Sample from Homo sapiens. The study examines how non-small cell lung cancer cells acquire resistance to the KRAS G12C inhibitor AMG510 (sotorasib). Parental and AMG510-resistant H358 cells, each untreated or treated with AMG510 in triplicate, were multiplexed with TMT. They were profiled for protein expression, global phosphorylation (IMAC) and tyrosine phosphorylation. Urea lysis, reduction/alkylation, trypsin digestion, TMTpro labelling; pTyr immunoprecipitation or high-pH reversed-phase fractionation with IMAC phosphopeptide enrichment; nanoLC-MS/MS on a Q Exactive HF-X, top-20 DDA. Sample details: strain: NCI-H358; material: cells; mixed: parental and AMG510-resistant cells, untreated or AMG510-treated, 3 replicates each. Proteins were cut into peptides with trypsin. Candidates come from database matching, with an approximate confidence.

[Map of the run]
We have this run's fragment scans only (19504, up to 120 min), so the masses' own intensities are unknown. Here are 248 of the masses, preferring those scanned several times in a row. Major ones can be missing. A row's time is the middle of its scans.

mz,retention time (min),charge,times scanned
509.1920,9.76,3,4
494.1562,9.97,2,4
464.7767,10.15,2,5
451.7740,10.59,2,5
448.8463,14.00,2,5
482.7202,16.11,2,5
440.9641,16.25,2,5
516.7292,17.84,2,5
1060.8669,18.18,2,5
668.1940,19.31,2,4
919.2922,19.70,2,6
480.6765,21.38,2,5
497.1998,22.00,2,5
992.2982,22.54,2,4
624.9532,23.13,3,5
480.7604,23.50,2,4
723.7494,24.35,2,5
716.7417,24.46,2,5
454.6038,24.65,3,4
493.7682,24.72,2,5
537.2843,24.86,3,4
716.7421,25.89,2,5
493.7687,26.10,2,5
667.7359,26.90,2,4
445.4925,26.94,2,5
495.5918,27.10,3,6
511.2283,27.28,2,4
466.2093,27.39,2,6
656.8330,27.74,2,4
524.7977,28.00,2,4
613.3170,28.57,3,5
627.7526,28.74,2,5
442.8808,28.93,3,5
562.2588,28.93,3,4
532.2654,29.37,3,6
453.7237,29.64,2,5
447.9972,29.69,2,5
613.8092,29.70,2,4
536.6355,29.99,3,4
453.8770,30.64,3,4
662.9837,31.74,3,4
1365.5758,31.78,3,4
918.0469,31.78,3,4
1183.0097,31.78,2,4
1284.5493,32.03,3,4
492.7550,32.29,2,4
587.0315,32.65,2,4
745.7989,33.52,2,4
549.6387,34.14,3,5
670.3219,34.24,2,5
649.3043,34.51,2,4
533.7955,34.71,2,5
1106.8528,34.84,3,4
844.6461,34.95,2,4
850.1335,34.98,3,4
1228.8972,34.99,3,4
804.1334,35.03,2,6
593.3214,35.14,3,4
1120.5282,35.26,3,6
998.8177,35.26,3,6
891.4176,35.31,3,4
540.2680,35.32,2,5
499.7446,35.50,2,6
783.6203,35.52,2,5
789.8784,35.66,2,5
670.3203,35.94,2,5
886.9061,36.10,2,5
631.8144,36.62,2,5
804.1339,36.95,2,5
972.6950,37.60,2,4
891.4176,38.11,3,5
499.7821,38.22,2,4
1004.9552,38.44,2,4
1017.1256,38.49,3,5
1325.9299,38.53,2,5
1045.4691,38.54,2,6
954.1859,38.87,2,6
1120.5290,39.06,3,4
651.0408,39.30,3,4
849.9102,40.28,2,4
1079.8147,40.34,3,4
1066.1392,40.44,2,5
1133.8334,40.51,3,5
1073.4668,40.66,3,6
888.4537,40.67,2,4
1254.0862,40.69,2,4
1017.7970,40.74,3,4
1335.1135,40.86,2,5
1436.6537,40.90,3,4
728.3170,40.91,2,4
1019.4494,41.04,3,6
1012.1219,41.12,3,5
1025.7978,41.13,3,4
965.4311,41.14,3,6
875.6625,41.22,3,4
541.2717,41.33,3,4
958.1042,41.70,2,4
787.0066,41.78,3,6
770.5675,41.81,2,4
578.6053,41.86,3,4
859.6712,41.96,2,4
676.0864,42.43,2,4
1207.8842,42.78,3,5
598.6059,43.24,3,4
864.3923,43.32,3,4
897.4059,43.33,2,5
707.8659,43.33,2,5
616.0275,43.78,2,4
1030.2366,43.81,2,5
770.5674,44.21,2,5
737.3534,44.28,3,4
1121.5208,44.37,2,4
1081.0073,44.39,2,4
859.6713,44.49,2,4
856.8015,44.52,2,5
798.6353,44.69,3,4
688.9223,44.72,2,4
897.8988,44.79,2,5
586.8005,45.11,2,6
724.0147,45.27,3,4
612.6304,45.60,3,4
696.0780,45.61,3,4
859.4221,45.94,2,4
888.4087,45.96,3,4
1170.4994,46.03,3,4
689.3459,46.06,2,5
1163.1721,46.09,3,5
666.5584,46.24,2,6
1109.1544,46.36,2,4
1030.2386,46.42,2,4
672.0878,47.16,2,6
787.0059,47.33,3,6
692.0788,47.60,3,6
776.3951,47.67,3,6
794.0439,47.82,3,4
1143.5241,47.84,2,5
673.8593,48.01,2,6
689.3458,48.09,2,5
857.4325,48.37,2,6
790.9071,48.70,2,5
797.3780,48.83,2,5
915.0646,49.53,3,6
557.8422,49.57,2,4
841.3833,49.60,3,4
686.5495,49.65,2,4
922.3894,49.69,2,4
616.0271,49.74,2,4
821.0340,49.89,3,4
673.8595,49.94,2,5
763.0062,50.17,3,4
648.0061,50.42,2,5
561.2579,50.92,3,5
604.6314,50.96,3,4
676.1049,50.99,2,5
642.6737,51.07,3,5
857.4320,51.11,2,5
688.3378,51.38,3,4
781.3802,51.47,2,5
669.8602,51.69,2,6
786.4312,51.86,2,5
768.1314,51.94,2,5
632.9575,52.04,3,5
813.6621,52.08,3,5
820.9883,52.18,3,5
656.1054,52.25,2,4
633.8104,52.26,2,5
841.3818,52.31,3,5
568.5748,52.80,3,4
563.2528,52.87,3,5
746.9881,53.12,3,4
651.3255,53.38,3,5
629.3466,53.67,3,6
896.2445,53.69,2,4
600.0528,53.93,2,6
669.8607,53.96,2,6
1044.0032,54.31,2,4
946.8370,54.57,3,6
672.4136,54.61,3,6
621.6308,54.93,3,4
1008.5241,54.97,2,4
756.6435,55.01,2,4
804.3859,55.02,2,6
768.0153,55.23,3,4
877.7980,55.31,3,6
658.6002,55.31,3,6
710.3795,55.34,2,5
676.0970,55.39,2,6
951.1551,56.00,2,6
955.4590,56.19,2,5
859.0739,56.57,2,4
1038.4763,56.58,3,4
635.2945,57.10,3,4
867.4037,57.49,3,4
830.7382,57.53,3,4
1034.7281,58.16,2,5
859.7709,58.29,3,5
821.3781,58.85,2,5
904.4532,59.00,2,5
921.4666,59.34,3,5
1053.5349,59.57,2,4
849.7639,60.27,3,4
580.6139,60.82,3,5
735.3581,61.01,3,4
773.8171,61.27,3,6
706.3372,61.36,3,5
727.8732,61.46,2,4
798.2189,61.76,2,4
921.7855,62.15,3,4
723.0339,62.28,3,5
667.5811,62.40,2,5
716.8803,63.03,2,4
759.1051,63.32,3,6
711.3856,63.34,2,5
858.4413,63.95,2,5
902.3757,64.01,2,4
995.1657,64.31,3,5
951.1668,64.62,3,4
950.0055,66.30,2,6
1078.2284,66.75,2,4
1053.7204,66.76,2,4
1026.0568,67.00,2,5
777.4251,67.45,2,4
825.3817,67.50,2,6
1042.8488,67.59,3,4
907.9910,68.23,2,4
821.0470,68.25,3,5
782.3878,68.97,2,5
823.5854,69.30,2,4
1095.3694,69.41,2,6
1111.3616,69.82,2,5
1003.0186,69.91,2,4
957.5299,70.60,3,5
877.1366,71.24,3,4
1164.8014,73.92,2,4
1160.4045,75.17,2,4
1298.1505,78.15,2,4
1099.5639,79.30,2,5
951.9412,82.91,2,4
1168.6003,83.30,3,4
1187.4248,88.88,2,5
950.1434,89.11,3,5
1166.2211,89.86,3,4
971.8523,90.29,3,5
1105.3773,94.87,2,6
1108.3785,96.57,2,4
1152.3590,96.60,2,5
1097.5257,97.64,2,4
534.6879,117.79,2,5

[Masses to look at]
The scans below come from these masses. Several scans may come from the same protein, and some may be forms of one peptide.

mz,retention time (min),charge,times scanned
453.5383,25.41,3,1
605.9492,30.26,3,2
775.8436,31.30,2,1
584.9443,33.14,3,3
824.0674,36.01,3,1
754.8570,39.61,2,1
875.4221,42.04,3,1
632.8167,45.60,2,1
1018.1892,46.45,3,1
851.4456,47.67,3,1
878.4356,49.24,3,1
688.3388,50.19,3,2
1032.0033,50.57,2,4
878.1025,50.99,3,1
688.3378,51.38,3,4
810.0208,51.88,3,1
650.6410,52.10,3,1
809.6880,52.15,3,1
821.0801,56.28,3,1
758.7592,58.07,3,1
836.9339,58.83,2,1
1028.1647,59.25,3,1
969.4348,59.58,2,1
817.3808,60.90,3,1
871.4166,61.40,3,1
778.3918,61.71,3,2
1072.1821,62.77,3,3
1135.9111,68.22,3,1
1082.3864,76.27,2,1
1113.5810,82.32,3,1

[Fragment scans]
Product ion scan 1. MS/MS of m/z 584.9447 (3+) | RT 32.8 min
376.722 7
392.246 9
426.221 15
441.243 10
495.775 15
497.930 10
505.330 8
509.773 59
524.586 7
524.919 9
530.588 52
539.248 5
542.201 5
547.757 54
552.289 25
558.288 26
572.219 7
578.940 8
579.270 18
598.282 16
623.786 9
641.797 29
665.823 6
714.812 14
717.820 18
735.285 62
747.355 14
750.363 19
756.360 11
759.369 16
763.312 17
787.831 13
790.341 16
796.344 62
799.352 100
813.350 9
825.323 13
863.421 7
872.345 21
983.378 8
Best candidate: (+304.21)-GAYREHPYGRY(+79.97) (prob. 65%) / (+304.21)-GAYREHPY(+79.97)GRY (prob. 25%)
Annotation for the first candidate:
mz,ion
376.72,b4++
441.24,b5++
509.77,b6++
552.29,precursor-H3PO4+++
578.94,precursor-H2O+++
579.27,precursor-NH3+++
735.29,y5
872.35,y6
983.38,y7-H2O

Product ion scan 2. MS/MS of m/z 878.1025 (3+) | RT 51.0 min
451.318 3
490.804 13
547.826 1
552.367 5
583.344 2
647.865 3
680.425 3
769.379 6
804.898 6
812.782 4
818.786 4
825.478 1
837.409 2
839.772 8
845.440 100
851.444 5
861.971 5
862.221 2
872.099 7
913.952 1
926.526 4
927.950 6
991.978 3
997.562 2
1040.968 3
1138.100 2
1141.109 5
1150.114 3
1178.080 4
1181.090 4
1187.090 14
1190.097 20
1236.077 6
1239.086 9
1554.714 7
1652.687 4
Best candidate: (+304.21)-GK(+304.21)ADGGAEY(+79.97)AT(+79.97)YQTK(+304.21) (prob. 99%)
Annotation:
mz,ion
451.32,y1
490.80,b4++
547.83,b6++
552.37,y2
583.34,b7++
647.87,b8++
680.43,y3
769.38,b9++
804.90,b10++
825.48,y4-H2O
845.44,precursor-H3PO4+++
872.10,precursor-H2O+++
926.53,y5-H3PO4
927.95,b12-H3PO4++
991.98,b13-H3PO4++
997.56,y6-H3PO4
1040.97,b13++
1554.71,y11-H3PO4
1652.69,y11

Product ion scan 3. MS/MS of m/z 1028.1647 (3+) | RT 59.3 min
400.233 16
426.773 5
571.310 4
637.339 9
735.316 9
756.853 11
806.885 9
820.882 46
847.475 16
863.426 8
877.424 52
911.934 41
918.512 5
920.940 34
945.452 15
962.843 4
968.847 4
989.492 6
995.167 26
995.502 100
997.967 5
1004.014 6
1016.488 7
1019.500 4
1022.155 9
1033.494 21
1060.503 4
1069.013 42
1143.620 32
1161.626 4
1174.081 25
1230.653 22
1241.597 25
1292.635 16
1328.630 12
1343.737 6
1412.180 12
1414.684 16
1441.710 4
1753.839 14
Best candidate: (+304.21)-K(+304.21)DC(+57.02)EY(+79.97)QQISPGAAPLPAS(+79.97)PGAR as its M+1 isotope (prob. 99%)
Annotation:
mz,ion
400.23,y4
426.77,b2++
571.31,b4++
637.34,y7-H3PO4
735.32,y7
756.85,b6++
820.88,b7++
847.48,y9-H3PO4
877.42,b8++
911.93,b9-H2O++
918.51,y10-H3PO4
920.94,b9++
945.45,y9
995.17,precursor-H3PO4+++
995.50,precursor-H3PO4+++ isotope
997.97,b11++
1016.49,y10
1022.16,precursor-NH3+++
1033.49,b12++
1060.50,b13-NH3++
1069.01,b13++
1143.62,y13-H3PO4
1174.08,b15++
1230.65,y14-H3PO4
1241.60,y13
1292.64,b18-H3PO4++
1328.63,y14
1343.74,y15-H3PO4
1441.71,y15
1753.84,b8

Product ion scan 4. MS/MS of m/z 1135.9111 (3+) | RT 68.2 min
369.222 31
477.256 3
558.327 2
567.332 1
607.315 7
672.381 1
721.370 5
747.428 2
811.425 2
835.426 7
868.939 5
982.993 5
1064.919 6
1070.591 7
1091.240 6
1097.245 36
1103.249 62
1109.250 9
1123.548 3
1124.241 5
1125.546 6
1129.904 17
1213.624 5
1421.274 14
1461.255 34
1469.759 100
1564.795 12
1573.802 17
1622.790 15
Best candidate: (+304.21)-GDK(+304.21)QVEY(+79.97)LDLDLDSGK(+304.21)ST(+79.97)PPR (prob. 60%) / (+304.21)-GDK(+304.21)QVEY(+79.97)LDLDLDS(+79.97)GK(+304.21)STPPR (prob. 15%) / (+304.21)-GDK(+304.21)QVEY(+79.97)LDLDLDSGK(+304.21)S(+79.97)TPPR (prob. 10%)
Annotation for the first candidate:
mz,ion
369.22,y3
558.33,y8-H3PO4++
607.32,y8++
672.38,y10-H3PO4++
721.37,y10++
811.43,b8++
835.43,y12++
868.94,b9++
982.99,b11++
1103.25,precursor-H3PO4+++
1129.90,precursor-H2O+++
1213.62,y8

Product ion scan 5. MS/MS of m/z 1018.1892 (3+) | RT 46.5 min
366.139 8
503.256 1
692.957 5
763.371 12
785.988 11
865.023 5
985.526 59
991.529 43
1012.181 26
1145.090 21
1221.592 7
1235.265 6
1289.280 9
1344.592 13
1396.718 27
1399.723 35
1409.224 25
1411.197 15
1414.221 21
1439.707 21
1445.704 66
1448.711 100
Best candidate: (+304.21)-SK(+304.21)AGK(+304.21)GESAGY(+79.97)MEPYEAQR as its M+1 isotope (prob. 90%)
Annotation:
mz,ion
503.26,y4
692.96,b5++
763.37,y6
785.99,b7++
865.02,b9++
1012.18,precursor-NH3+++
1145.09,b13++

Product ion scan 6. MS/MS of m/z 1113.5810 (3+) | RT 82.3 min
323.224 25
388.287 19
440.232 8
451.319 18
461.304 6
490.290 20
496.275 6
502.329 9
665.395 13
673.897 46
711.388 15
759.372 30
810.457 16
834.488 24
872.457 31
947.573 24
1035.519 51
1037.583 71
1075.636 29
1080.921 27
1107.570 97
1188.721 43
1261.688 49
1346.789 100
Best candidate: (+304.21)-EVTTVLQADSAEY(+79.97)AQPLVGGIVGTLHQR as its M+2 isotope (prob. 80%) / (+304.21)-EVTTVLQADS(+79.97)AEYAQPLVGGIVGTLHQR as its M+2 isotope (prob. 10%)
Annotation for the first candidate:
mz,ion
440.23,y3
673.90,y13++
711.39,y6
810.46,y7
834.49,b5
947.57,b6
1037.58,y10
1075.64,b7
1261.69,b9
1346.79,y13

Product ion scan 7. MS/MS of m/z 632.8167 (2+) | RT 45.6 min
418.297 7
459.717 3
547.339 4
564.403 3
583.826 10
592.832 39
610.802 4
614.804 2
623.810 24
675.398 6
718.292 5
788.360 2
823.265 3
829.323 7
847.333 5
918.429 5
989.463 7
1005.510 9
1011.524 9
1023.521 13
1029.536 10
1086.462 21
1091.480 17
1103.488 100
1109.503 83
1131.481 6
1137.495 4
Best candidate: (+304.21)-IEQY(+79.97)ATR (prob. 99%)
Annotation:
mz,ion
418.30,b1
547.34,b2
583.83,precursor-H3PO4++
623.81,precursor-H2O++
675.40,b3
718.29,y5
829.32,y6-H2O
847.33,y6
918.43,b4
989.46,b5

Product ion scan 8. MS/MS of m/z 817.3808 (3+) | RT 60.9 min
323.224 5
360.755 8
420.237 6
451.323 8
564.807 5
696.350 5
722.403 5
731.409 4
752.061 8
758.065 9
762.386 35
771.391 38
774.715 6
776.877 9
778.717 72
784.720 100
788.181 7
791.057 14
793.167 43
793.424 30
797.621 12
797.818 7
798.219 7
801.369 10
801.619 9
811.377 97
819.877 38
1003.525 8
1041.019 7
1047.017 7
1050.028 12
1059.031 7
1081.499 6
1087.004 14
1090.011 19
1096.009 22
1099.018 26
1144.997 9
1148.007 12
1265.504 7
Best candidate: (+304.21)-DFEDPY(+79.97)NGPGSS(+79.97)LRK(+304.21) (prob. 70%) / (+304.21)-DFEDPY(+79.97)NGPGS(+79.97)SLRK(+304.21) (prob. 30%)
Annotation for the first candidate:
mz,ion
360.76,y3++
420.24,b1
451.32,y1
564.81,y7++
696.35,b3
771.39,y11-H3PO4++
784.72,precursor-H3PO4+++
811.38,b4
1265.50,b7

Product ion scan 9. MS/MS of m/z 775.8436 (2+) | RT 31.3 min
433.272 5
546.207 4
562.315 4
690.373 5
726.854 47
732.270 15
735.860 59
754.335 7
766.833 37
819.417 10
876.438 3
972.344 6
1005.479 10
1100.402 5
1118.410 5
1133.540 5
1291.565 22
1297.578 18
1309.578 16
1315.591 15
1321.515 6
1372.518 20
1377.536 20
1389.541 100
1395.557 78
Best candidate: (+304.21)-QEQEGEQY(+79.97)R (prob. 99%)
Annotation:
mz,ion
433.27,b1
546.21,y3
562.32,b2
690.37,b3
726.85,precursor-H3PO4++
732.27,y5
766.83,precursor-H2O++
819.42,b4
876.44,b5
972.34,y7-NH3
1005.48,b6
1100.40,y8-H2O
1118.41,y8
1133.54,b7

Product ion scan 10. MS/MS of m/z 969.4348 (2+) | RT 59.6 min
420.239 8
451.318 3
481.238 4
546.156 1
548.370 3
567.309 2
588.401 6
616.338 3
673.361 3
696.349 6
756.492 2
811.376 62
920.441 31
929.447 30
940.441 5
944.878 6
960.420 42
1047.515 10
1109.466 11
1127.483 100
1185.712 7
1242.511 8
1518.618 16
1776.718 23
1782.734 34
Best candidate: (+304.21)-DFEDPY(+79.97)NGPGSSLR (prob. 90%)
Annotation:
mz,ion
420.24,b1
567.31,b2
616.34,y6
673.36,y7
696.35,b3
811.38,b4
920.44,precursor-H3PO4++
960.42,precursor-H2O++
1109.47,y10-H2O
1127.48,y10
1242.51,y11
1518.62,y13

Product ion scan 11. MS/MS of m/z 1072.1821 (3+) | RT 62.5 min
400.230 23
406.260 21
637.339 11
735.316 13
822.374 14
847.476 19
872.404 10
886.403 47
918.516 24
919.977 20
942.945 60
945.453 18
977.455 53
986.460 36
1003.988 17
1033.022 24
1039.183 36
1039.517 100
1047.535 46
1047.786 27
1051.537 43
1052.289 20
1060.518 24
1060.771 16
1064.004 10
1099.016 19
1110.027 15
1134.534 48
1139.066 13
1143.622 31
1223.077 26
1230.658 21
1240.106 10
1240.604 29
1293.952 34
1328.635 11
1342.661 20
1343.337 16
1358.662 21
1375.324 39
Best candidate: (+304.21)-MK(+304.21)DC(+57.02)EY(+79.97)QQISPGAAPLPAS(+79.97)PGAR as its M+2 isotope (prob. 90%)
Annotation:
mz,ion
400.23,y4
637.34,y7-H3PO4
735.32,y7
822.37,b7++
847.48,y9-H3PO4
886.40,b8++
918.52,y10-H3PO4
942.95,b9++
945.45,y9
977.46,b10-H2O++
986.46,b10++
1099.02,b13++
1134.53,b14++
1230.66,y14-H3PO4
1328.64,y14

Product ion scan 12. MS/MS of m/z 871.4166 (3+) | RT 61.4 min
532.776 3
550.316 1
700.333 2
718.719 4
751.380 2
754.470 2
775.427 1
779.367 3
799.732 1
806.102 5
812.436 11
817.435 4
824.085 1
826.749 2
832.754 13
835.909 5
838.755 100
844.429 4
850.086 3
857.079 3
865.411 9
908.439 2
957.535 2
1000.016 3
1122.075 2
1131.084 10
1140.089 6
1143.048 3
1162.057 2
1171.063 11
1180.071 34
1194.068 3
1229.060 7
Best candidate: (+304.21)-STGPGAS(+79.97)LGTGYDRK(+304.21)DY(+79.97)V (prob. 80%) / (+304.21)-STGPGAS(+79.97)LGTGY(+79.97)DRK(+304.21)DYV (prob. 5%)
Annotation for the first candidate:
mz,ion
532.78,y5++
550.32,b3
700.33,y8++
775.43,b6
779.37,y10++
835.91,y11++
838.76,precursor-H3PO4+++
865.41,precursor-H2O+++
908.44,y4
957.54,b8-H3PO4

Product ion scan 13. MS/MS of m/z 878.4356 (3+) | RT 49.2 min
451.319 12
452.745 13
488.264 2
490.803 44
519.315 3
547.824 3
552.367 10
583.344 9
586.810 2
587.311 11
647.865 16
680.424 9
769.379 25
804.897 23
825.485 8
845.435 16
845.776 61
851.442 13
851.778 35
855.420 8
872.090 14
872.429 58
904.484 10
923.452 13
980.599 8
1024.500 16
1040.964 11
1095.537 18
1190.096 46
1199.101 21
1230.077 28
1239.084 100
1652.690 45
Best candidate: (+304.21)-GK(+304.21)ADGGAEY(+79.97)ATY(+79.97)QTK(+304.21) as its M+1 isotope (prob. 99%)
Annotation:
mz,ion
451.32,y1
490.80,b4++
519.32,b5++
547.82,b6++
552.37,y2
583.34,b7++
647.87,b8++
680.42,y3
769.38,b9++
804.90,b10++
845.44,precursor-H3PO4+++
845.78,precursor-H3PO4+++ isotope
855.42,b11++
872.09,precursor-H2O+++
872.43,precursor-NH3+++
923.45,y4
980.60,b4
1024.50,y5
1040.96,b13++
1095.54,y6
1652.69,y11

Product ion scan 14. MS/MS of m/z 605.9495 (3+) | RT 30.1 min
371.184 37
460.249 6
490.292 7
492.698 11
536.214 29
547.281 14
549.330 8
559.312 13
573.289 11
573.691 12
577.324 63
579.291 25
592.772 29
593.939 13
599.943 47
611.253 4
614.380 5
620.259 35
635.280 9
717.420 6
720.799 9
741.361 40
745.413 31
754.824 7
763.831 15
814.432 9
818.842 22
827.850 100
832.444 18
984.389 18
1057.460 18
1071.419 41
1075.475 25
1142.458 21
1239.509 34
Best candidate: (+304.21)-AGGSPASY(+79.97)HGSTSPR (prob. 99%)
Annotation:
mz,ion
371.18,y7++
460.25,y4
490.29,b3
492.70,y8++
536.21,y9++
547.28,y5
549.33,a4
559.31,b4-H2O
573.29,precursor-H3PO4+++
577.32,b4
599.94,precursor-H2O+++
611.25,y11-H2O++
620.26,y11++
635.28,b10++
717.42,a6
720.80,y14++
741.36,y7
745.41,b6
763.83,b13-H2O++
814.43,b7-H2O
832.44,b7
984.39,y8
1057.46,b8-H2O
1071.42,y9
1075.48,b8
1142.46,y10
1239.51,y11

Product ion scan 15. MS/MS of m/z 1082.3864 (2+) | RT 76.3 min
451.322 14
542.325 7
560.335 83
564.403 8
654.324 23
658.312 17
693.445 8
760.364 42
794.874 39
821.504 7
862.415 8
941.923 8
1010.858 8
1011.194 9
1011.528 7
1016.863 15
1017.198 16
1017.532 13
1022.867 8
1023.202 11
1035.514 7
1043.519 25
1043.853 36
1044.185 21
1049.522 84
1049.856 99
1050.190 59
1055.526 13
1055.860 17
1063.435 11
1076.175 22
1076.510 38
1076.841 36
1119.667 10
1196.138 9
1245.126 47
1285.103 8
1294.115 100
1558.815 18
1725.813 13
Best candidate: none found

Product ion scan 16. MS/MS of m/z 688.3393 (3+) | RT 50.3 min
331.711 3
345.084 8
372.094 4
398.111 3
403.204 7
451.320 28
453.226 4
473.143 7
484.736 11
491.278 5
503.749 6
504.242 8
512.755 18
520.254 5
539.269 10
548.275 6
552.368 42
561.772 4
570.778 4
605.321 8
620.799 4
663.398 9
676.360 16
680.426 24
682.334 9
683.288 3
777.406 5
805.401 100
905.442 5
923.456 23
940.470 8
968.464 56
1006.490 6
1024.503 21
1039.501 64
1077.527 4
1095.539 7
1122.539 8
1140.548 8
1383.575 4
Relative to scan 2, the neutral mass is about 569.29 Da lighter. The peaks in common include scan 2's y1, y2 and y3.
Best candidate: (+304.21)-ADGGAEYATY(+79.97)QTK(+304.21) (prob. 99%)
Annotation:
mz,ion
331.71,y3-H2O++
345.08,internal TY(+79.97)
372.09,internal Y(+79.97)Q
451.32,y1
453.23,y4-H2O++
473.14,internal TY(+79.97)Q
491.28,b2
503.75,y5-H2O++
504.24,y5-NH3++
512.76,y5++
539.27,y6-H2O++
548.28,y6++
552.37,y2
605.32,b4
620.80,y7-H2O++
663.40,y3-NH3
676.36,b5
680.43,y3
682.33,precursor-H2O+++
777.41,a6
805.40,b6
905.44,y4-H2O
923.46,y4
940.47,a7
968.46,b7
1006.49,y5-H2O
1024.50,y5
1039.50,b8
1077.53,y6-H2O
1095.54,y6
1122.54,b9-H2O
1140.55,b9
1383.58,b10

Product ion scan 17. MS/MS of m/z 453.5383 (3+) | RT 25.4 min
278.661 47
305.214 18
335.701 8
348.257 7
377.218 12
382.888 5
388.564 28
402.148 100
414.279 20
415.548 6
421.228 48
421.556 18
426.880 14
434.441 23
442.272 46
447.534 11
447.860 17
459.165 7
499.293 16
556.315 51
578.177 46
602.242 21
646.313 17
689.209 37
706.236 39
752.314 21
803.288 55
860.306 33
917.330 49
Best candidate: (+304.21)-HGGPQY(+79.97)C(+57.02)R (prob. 99%)
Annotation:
mz,ion
278.66,b3++
305.21,whole tag
402.15,y5++
414.28,a1
442.27,b1
447.53,precursor-H2O+++
447.86,precursor-NH3+++
459.17,y7++
499.29,b2
556.32,b3
578.18,y3
689.21,y4-NH3
706.24,y4
803.29,y5
860.31,y6
917.33,y7

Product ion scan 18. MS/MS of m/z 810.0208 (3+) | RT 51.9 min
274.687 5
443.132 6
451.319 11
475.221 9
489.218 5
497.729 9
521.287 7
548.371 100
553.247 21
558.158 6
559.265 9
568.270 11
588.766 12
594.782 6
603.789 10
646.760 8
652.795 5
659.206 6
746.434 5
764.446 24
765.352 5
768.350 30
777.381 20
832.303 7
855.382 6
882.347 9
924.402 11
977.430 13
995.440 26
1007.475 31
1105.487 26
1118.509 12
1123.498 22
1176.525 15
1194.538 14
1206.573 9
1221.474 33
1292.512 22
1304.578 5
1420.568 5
Best candidate: (+304.21)-TDSC(+57.02)SS(+79.97)AQAQY(+79.97)DTPK(+304.21) as its M+1 isotope (prob. 95%)
Annotation:
mz,ion
274.69,y2++
443.13,internal AQY(+79.97)
451.32,y1
521.29,b2
548.37,y2
558.16,internal AQY(+79.97)D
559.27,y6-H2O++
568.27,y6++
594.78,y7-H2O++
603.79,y7++
746.43,y4-H2O
764.45,y4
768.35,b4
855.38,b5
924.40,b6-H3PO4
995.44,b7-H3PO4
1007.48,y5
1118.51,y6-NH3
1123.50,b8-H3PO4
1194.54,b9-H3PO4
1206.57,y7
1221.47,b8
1292.51,b9
1420.57,b10

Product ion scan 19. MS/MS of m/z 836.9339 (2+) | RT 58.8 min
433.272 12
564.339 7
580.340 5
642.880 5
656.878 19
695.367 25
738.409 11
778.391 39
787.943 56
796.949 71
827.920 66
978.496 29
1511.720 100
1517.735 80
Best candidate: (+304.21)-QFDK(+304.21)NAY(+79.97)V (prob. 99%)
Annotation:
mz,ion
433.27,b1
564.34,b4++
580.34,b2
656.88,b6++
695.37,b3
778.39,b7++
787.94,precursor-H3PO4++
827.92,precursor-H2O++
978.50,y5

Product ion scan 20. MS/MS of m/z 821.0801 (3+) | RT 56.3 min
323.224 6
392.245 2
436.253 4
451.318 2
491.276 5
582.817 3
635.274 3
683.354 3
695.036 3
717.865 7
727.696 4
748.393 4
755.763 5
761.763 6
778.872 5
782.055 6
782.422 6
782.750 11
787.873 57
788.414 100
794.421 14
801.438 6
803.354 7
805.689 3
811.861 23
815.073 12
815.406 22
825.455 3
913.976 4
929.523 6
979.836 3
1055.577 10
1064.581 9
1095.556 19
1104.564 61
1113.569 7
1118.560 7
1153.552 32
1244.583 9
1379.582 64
Best candidate: (+304.21)-SY(+79.97)PK(+304.21)SNS(+79.97)SK(+304.21)EYV (prob. 60%) / (+304.21)-SY(+79.97)PK(+304.21)S(+79.97)NSSK(+304.21)EYV (prob. 20%) / (+304.21)-SY(+79.97)PK(+304.21)SNSSK(+304.21)EY(+79.97)V (prob. 10%)
Annotation for the first candidate:
mz,ion
392.25,b1
582.82,b4++
635.27,b2
683.35,b6++
717.87,b7-H3PO4++
788.41,precursor-H3PO4+++
815.07,precursor-H2O+++
815.41,precursor-NH3+++
913.98,y10++
929.52,y5

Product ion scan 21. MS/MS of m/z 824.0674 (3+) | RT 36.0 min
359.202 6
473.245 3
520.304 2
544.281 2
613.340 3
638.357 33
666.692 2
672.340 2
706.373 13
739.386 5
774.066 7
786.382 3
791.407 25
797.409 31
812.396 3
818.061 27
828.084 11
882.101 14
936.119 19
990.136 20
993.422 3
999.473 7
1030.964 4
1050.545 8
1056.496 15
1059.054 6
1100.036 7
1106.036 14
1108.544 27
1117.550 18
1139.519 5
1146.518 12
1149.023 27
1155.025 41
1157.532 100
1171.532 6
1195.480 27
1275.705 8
Best candidate: (+304.21)-SQTY(+79.97)ESDGK(+304.21)NQANPSR (prob. 98%)
Annotation:
mz,ion
359.20,y3
473.25,y4
520.30,b2
544.28,y5
638.36,y9++
672.34,y6
739.39,y11++
786.38,y7
791.41,precursor-H3PO4+++
818.06,precursor-H2O+++
993.42,b5
999.47,b12++
1030.96,y15-H2O++
1056.50,b13++
1195.48,b7
1275.71,y9

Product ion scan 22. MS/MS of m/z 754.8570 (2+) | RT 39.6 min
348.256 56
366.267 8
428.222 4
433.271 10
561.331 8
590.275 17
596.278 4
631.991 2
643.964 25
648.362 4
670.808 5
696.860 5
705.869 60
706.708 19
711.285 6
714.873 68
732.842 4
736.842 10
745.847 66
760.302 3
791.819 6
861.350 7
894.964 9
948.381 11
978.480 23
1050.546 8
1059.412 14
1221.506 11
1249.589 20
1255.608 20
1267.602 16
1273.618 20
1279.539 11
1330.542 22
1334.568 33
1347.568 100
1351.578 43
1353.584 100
Best candidate: (+304.21)-QQSTNDY(+79.97)IR (prob. 99%)
Annotation:
mz,ion
433.27,b1
561.33,b2
648.36,b3
705.87,precursor-H3PO4++
745.85,precursor-H2O++
760.30,y5
861.35,y6
948.38,y7
978.48,b6
1059.41,y8-NH3
1221.51,b7

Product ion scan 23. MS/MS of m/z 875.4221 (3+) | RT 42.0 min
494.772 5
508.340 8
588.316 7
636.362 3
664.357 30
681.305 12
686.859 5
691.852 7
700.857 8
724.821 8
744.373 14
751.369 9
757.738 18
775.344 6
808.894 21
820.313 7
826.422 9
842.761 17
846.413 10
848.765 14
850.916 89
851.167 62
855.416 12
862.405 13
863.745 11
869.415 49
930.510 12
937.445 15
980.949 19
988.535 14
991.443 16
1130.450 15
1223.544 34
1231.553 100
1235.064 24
Best candidate: (+304.21)-GSSQPNLSTSHSEQEY(+79.97)GK(+304.21) (prob. 99%)
Annotation:
mz,ion
508.34,y2
636.36,a4
664.36,b4
681.31,y8++
691.85,b11-H2O++
700.86,b11++
724.82,y9++
744.37,b12++
751.37,y3
775.34,y10++
808.89,b13++
842.76,precursor-H3PO4+++
862.41,y4-H2O
869.42,precursor-H2O+++
937.45,b15++
980.95,y14++
988.54,b7
991.44,y5-NH3

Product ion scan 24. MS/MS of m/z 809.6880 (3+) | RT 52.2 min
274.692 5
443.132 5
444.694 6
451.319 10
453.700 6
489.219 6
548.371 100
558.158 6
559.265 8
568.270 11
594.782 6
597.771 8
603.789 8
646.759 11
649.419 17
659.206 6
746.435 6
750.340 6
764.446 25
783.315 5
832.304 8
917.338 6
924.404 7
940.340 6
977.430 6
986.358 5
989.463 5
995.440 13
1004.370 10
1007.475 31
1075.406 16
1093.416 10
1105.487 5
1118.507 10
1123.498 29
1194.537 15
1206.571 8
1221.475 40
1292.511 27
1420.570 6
Best candidate: (+304.21)-T(+79.97)DSC(+57.02)SSAQAQY(+79.97)DTPK(+304.21) (prob. 60%) / (+304.21)-TDS(+79.97)C(+57.02)SSAQAQY(+79.97)DTPK(+304.21) (prob. 35%)
Annotation for the first candidate:
mz,ion
274.69,y2++
443.13,internal AQY(+79.97)
451.32,y1
548.37,y2
558.16,internal AQY(+79.97)D
559.27,y6-H2O++
568.27,y6++
594.78,y7-H2O++
603.79,y7++
649.42,y3
746.44,y4-H2O
750.34,b4-H3PO4
764.45,y4
917.34,b5-H2O
924.40,b6-H3PO4
989.46,y5-H2O
995.44,b7-H3PO4
1004.37,b6-H2O
1007.48,y5
1075.41,b7-H2O
1093.42,b7
1118.51,y6-NH3
1123.50,b8-H3PO4
1194.54,b9-H3PO4
1206.57,y7
1221.48,b8
1292.51,b9
1420.57,b10

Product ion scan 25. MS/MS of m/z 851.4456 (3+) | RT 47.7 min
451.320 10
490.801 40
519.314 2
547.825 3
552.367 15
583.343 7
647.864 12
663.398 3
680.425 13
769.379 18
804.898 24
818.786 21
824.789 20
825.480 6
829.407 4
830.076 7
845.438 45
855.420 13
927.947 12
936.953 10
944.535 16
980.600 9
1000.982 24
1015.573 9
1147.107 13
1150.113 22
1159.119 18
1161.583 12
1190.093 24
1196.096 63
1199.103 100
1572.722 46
Against scan 2, this peptide measures about 79.97 Da lighter. The peaks in common include scan 2's b6++, b7++, b8++, b9++, b10++, y1, y2 and y3. Moved by the same mass, divided by the ion's charge: that scan's b13++ to 1000.98, y11 to 1572.72.
Best candidate: (+304.21)-GK(+304.21)ADGGAEY(+79.97)ATYQTK(+304.21) (prob. 99%)
Annotation:
mz,ion
451.32,y1
490.80,b4++
519.31,b5++
547.83,b6++
552.37,y2
583.34,b7++
647.86,b8++
663.40,y3-NH3
680.43,y3
769.38,b9++
804.90,b10++
818.79,precursor-H3PO4+++
825.48,y4-H2O
845.44,precursor-H2O+++
855.42,b11++
927.95,b12-H2O++
936.95,b12++
944.54,y5
980.60,b4
1000.98,b13++
1015.57,y6
1572.72,y11

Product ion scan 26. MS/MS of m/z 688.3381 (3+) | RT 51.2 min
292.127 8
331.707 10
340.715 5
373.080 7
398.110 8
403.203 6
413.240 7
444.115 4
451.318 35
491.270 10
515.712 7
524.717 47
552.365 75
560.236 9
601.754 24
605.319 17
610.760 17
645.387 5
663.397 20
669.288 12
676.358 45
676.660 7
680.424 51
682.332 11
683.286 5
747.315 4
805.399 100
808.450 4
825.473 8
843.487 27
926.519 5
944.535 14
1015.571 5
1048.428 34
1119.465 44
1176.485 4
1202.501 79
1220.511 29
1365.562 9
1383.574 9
The same precursor as scan 16. A modification may sit on another residue here, which would move the fragments between the two sites. Recurring here: scan 16's b4, b5, b6, b10, y1, y2 and y3.
Best candidate: (+304.21)-ADGGAEY(+79.97)ATYQTK(+304.21) (prob. 99%)
Annotation:
mz,ion
292.13,internal YQ
331.71,y3-H2O++
340.72,y3++
373.08,internal EY(+79.97)
413.24,y4-H2O++
444.12,internal AEY(+79.97)
451.32,y1
552.37,y2
605.32,b4
663.40,y3-NH3
676.36,b5
680.42,y3
682.33,precursor-H2O+++
805.40,b6
825.47,y4-H2O
843.49,y4
926.52,y5-H2O
944.54,y5
1015.57,y6
1048.43,b7
1119.47,b8
1202.50,b9-H2O
1220.51,b9
1365.56,b10-H2O
1383.57,b10

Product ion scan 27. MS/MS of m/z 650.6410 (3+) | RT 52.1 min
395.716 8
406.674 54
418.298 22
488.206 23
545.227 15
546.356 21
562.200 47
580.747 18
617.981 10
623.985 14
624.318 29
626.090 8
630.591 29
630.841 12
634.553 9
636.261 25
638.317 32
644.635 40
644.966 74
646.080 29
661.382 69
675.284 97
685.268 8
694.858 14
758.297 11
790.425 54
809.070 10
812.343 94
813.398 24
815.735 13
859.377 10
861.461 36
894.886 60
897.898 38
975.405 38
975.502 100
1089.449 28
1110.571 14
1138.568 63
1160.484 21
Best candidate: (+304.21)-LQDEANYHLY(+79.97)GSR (prob. 99%)
Annotation:
mz,ion
406.67,y6++
418.30,b1
488.21,y7++
545.23,y8++
546.36,b2
562.20,y4
580.75,y9++
617.98,precursor-H3PO4+++
636.26,y10-H2O++
638.32,b8++
644.64,precursor-H2O+++
644.97,precursor-NH3+++
661.38,b3
675.28,y5
694.86,b9++
758.30,y12-NH3++
790.43,b4
812.34,y6
861.46,b5
975.41,y7
975.50,b6
1089.45,y8
1110.57,a7
1138.57,b7
1160.48,y9

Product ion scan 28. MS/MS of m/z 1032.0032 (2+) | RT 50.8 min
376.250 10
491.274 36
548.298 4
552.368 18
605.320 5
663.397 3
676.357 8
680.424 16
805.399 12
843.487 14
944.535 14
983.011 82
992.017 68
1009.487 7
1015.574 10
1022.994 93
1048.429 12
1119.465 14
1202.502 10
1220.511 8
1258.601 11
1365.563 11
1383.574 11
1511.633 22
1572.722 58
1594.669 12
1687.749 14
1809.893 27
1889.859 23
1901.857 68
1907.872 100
The same neutral mass as scan 26, at another charge and at about the same time. The peaks in common include that scan's b8, b9, b10, y2, y3, y4, y5 and y6.
Best candidate: (+304.21)-ADGGAEY(+79.97)ATYQTK(+304.21) (prob. 99%)
Annotation:
mz,ion
376.25,b1
491.27,b2
548.30,b3
552.37,y2
605.32,b4
663.40,y3-NH3
676.36,b5
680.42,y3
805.40,b6
843.49,y4
944.54,y5
983.01,precursor-H3PO4++
1015.57,y6
1022.99,precursor-H2O++
1048.43,b7
1119.47,b8
1202.50,b9-H2O
1220.51,b9
1258.60,y7
1365.56,b10-H2O
1383.57,b10
1511.63,b11
1572.72,y11
1594.67,b12-H2O
1687.75,y12

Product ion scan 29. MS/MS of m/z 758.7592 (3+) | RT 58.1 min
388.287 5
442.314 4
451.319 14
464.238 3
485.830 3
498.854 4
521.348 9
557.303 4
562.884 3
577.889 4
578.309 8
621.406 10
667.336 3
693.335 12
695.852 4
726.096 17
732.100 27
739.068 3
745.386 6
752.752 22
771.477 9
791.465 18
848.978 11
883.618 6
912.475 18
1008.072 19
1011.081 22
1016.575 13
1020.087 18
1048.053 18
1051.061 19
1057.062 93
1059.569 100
Best candidate: (+304.21)-SADDTY(+79.97)LQLK(+304.21)K(+304.21) (prob. 98%)
Annotation:
mz,ion
442.31,y2++
451.32,y1
498.85,y3++
562.88,y4++
578.31,b3
693.34,b4
726.10,precursor-H3PO4+++
752.75,precursor-H2O+++
791.47,y7++
848.98,y8++
883.62,y2
912.48,b10++

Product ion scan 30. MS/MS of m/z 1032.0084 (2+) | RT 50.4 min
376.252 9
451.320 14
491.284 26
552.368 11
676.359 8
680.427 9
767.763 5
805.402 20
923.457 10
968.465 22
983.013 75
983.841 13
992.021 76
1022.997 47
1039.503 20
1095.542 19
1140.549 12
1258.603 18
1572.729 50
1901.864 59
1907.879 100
The same neutral mass as scan 16, at another charge and at about the same time. The peaks in common include scan 16's b7, b8, b9, y1, y2, y3, y4 and y6.
Best candidate: (+304.21)-ADGGAEYATY(+79.97)QTK(+304.21) (prob. 99%)
Annotation:
mz,ion
376.25,b1
451.32,y1
552.37,y2
676.36,b5
680.43,y3
805.40,b6
923.46,y4
968.47,b7
983.01,precursor-H3PO4++
1023.00,precursor-H2O++
1039.50,b8
1095.54,y6
1140.55,b9
1258.60,y7
1572.73,y11

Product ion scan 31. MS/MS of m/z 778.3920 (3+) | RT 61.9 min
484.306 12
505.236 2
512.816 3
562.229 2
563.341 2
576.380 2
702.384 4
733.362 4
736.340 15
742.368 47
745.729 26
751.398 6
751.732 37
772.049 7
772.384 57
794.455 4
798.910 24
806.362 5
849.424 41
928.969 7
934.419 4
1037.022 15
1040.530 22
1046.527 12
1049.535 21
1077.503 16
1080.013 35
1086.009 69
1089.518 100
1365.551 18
Best candidate: (+304.21)-K(+304.21)TEGTY(+79.97)DLPYWDR as its M+1 isotope (prob. 85%)
Annotation:
mz,ion
484.31,b3++
512.82,b4++
562.23,internal PYWD
563.34,b5++
733.36,b7-H2O++
736.34,y5
742.37,b7++
772.05,precursor-H2O+++
772.38,precursor-NH3+++
798.91,b8++
849.42,y6
928.97,b10++
1365.55,y10

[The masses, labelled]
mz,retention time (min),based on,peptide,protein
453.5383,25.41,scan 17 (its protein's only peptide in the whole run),(+304.21)-HGGPQY(+79.97)C(+57.02)R,PTGES (rests on one peptide)
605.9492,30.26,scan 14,(+304.21)-AGGSPASY(+79.97)HGSTSPR,EPN2 (or a close relative)
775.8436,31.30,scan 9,(+304.21)-QEQEGEQY(+79.97)R,PLEKHA7
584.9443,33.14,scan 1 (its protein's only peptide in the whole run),(+304.21)-GAYREHPYGRY(+79.97) (site uncertain),KHDRBS1 (rests on one peptide)
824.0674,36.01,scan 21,(+304.21)-SQTY(+79.97)ESDGK(+304.21)NQANPSR,ADAM9
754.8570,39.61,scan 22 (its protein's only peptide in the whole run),(+304.21)-QQSTNDY(+79.97)IR,CMTM4 (rests on one peptide)
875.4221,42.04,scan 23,(+304.21)-GSSQPNLSTSHSEQEY(+79.97)GK(+304.21),EPN2 (or a close relative)
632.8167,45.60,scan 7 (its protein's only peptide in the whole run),(+304.21)-IEQY(+79.97)ATR,UTRN (rests on one peptide)
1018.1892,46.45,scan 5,(+304.21)-SK(+304.21)AGK(+304.21)GESAGY(+79.97)MEPYEAQR as its M+1 isotope,SHB
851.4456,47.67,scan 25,(+304.21)-GK(+304.21)ADGGAEY(+79.97)ATYQTK(+304.21),CD46 (or a close relative)
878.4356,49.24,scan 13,(+304.21)-GK(+304.21)ADGGAEY(+79.97)ATY(+79.97)QTK(+304.21) as its M+1 isotope,CD46 (or a close relative)
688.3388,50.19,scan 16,(+304.21)-ADGGAEYATY(+79.97)QTK(+304.21),CD46 (or a close relative)
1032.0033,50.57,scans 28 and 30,(+304.21)-ADGGAEY(+79.97)ATYQTK(+304.21),CD46 (or a close relative)
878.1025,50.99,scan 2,(+304.21)-GK(+304.21)ADGGAEY(+79.97)AT(+79.97)YQTK(+304.21),CD46 (or a close relative)
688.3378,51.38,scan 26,(+304.21)-ADGGAEY(+79.97)ATYQTK(+304.21),CD46 (or a close relative)
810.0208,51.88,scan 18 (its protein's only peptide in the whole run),(+304.21)-TDSC(+57.02)SS(+79.97)AQAQY(+79.97)DTPK(+304.21) as its M+1 isotope,DCBLD2 (rests on one peptide)
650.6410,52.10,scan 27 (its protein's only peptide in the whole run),(+304.21)-LQDEANYHLY(+79.97)GSR,RIPK1 (rests on one peptide)
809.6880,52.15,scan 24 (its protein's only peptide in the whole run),(+304.21)-T(+79.97)DSC(+57.02)SSAQAQY(+79.97)DTPK(+304.21) (site uncertain),DCBLD2 (rests on one peptide)
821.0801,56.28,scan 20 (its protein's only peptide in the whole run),(+304.21)-SY(+79.97)PK(+304.21)SNS(+79.97)SK(+304.21)EYV (site uncertain),CLDN7 (rests on one peptide)
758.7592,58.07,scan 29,(+304.21)-SADDTY(+79.97)LQLK(+304.21)K(+304.21),PLEKHA7
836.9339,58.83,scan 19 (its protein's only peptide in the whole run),(+304.21)-QFDK(+304.21)NAY(+79.97)V,CLDN10 (rests on one peptide)
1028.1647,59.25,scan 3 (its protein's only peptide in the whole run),(+304.21)-K(+304.21)DC(+57.02)EY(+79.97)QQISPGAAPLPAS(+79.97)PGAR as its M+1 isotope,ZDHHC18 (rests on one peptide)
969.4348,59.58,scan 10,(+304.21)-DFEDPY(+79.97)NGPGSSLR,SHB
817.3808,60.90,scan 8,(+304.21)-DFEDPY(+79.97)NGPGSS(+79.97)LRK(+304.21) (site uncertain),SHB
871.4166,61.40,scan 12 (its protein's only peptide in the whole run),(+304.21)-STGPGAS(+79.97)LGTGYDRK(+304.21)DY(+79.97)V (site uncertain),CLDN3 (rests on one peptide)
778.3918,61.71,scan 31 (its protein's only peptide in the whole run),(+304.21)-K(+304.21)TEGTY(+79.97)DLPYWDR as its M+1 isotope,DCBLD2 (rests on one peptide)
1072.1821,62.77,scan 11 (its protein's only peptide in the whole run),(+304.21)-MK(+304.21)DC(+57.02)EY(+79.97)QQISPGAAPLPAS(+79.97)PGAR as its M+2 isotope,ZDHHC18 (rests on one peptide)
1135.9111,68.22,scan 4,(+304.21)-GDK(+304.21)QVEY(+79.97)LDLDLDSGK(+304.21)ST(+79.97)PPR (site uncertain),GAB1
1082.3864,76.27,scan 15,unknown,-
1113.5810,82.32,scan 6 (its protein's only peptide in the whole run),(+304.21)-EVTTVLQADSAEY(+79.97)AQPLVGGIVGTLHQR as its M+2 isotope (site uncertain),DCBLD2 (rests on one peptide)

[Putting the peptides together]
- Scans 2, 13, 16, 25, 26, 28 and 30: 2 peptides of Isoform B of Membrane cofactor protein (CD46, P15529-2). These scans cover residues 376-390 of its 399 residues. Each could also come from a close relative.
- Scans 3 and 11: 2 peptides of Palmitoyltransferase ZDHHC18 (ZDHHC18, Q9NUE0). These scans cover residues 1-23 of its 388 residues.
- Scans 5, 8 and 10: 3 peptides of SH2 domain-containing adapter protein B (SHB, Q15464). These scans cover residues 91-105 and 258-276 of its 509 residues.
- Scans 6, 18, 24 and 31: 3 peptides of Discoidin, CUB and LCCL domain-containing protein 2 (DCBLD2, Q96PD2). These scans cover residues 560-572, 609-636 and 722-736 of its 775 residues.
- Scans 9 and 29: 2 peptides of Pleckstrin homology domain-containing family A member 7 (PLEKHA7, Q6IQ23). These scans cover residues 338-346 and 651-661 of its 1121 residues.
- Scans 14 and 23: 2 peptides of Isoform 2 of Epsin-2 (EPN2, O95208-2). These scans cover residues 171-203 of its 584 residues. Each could also come from a close relative.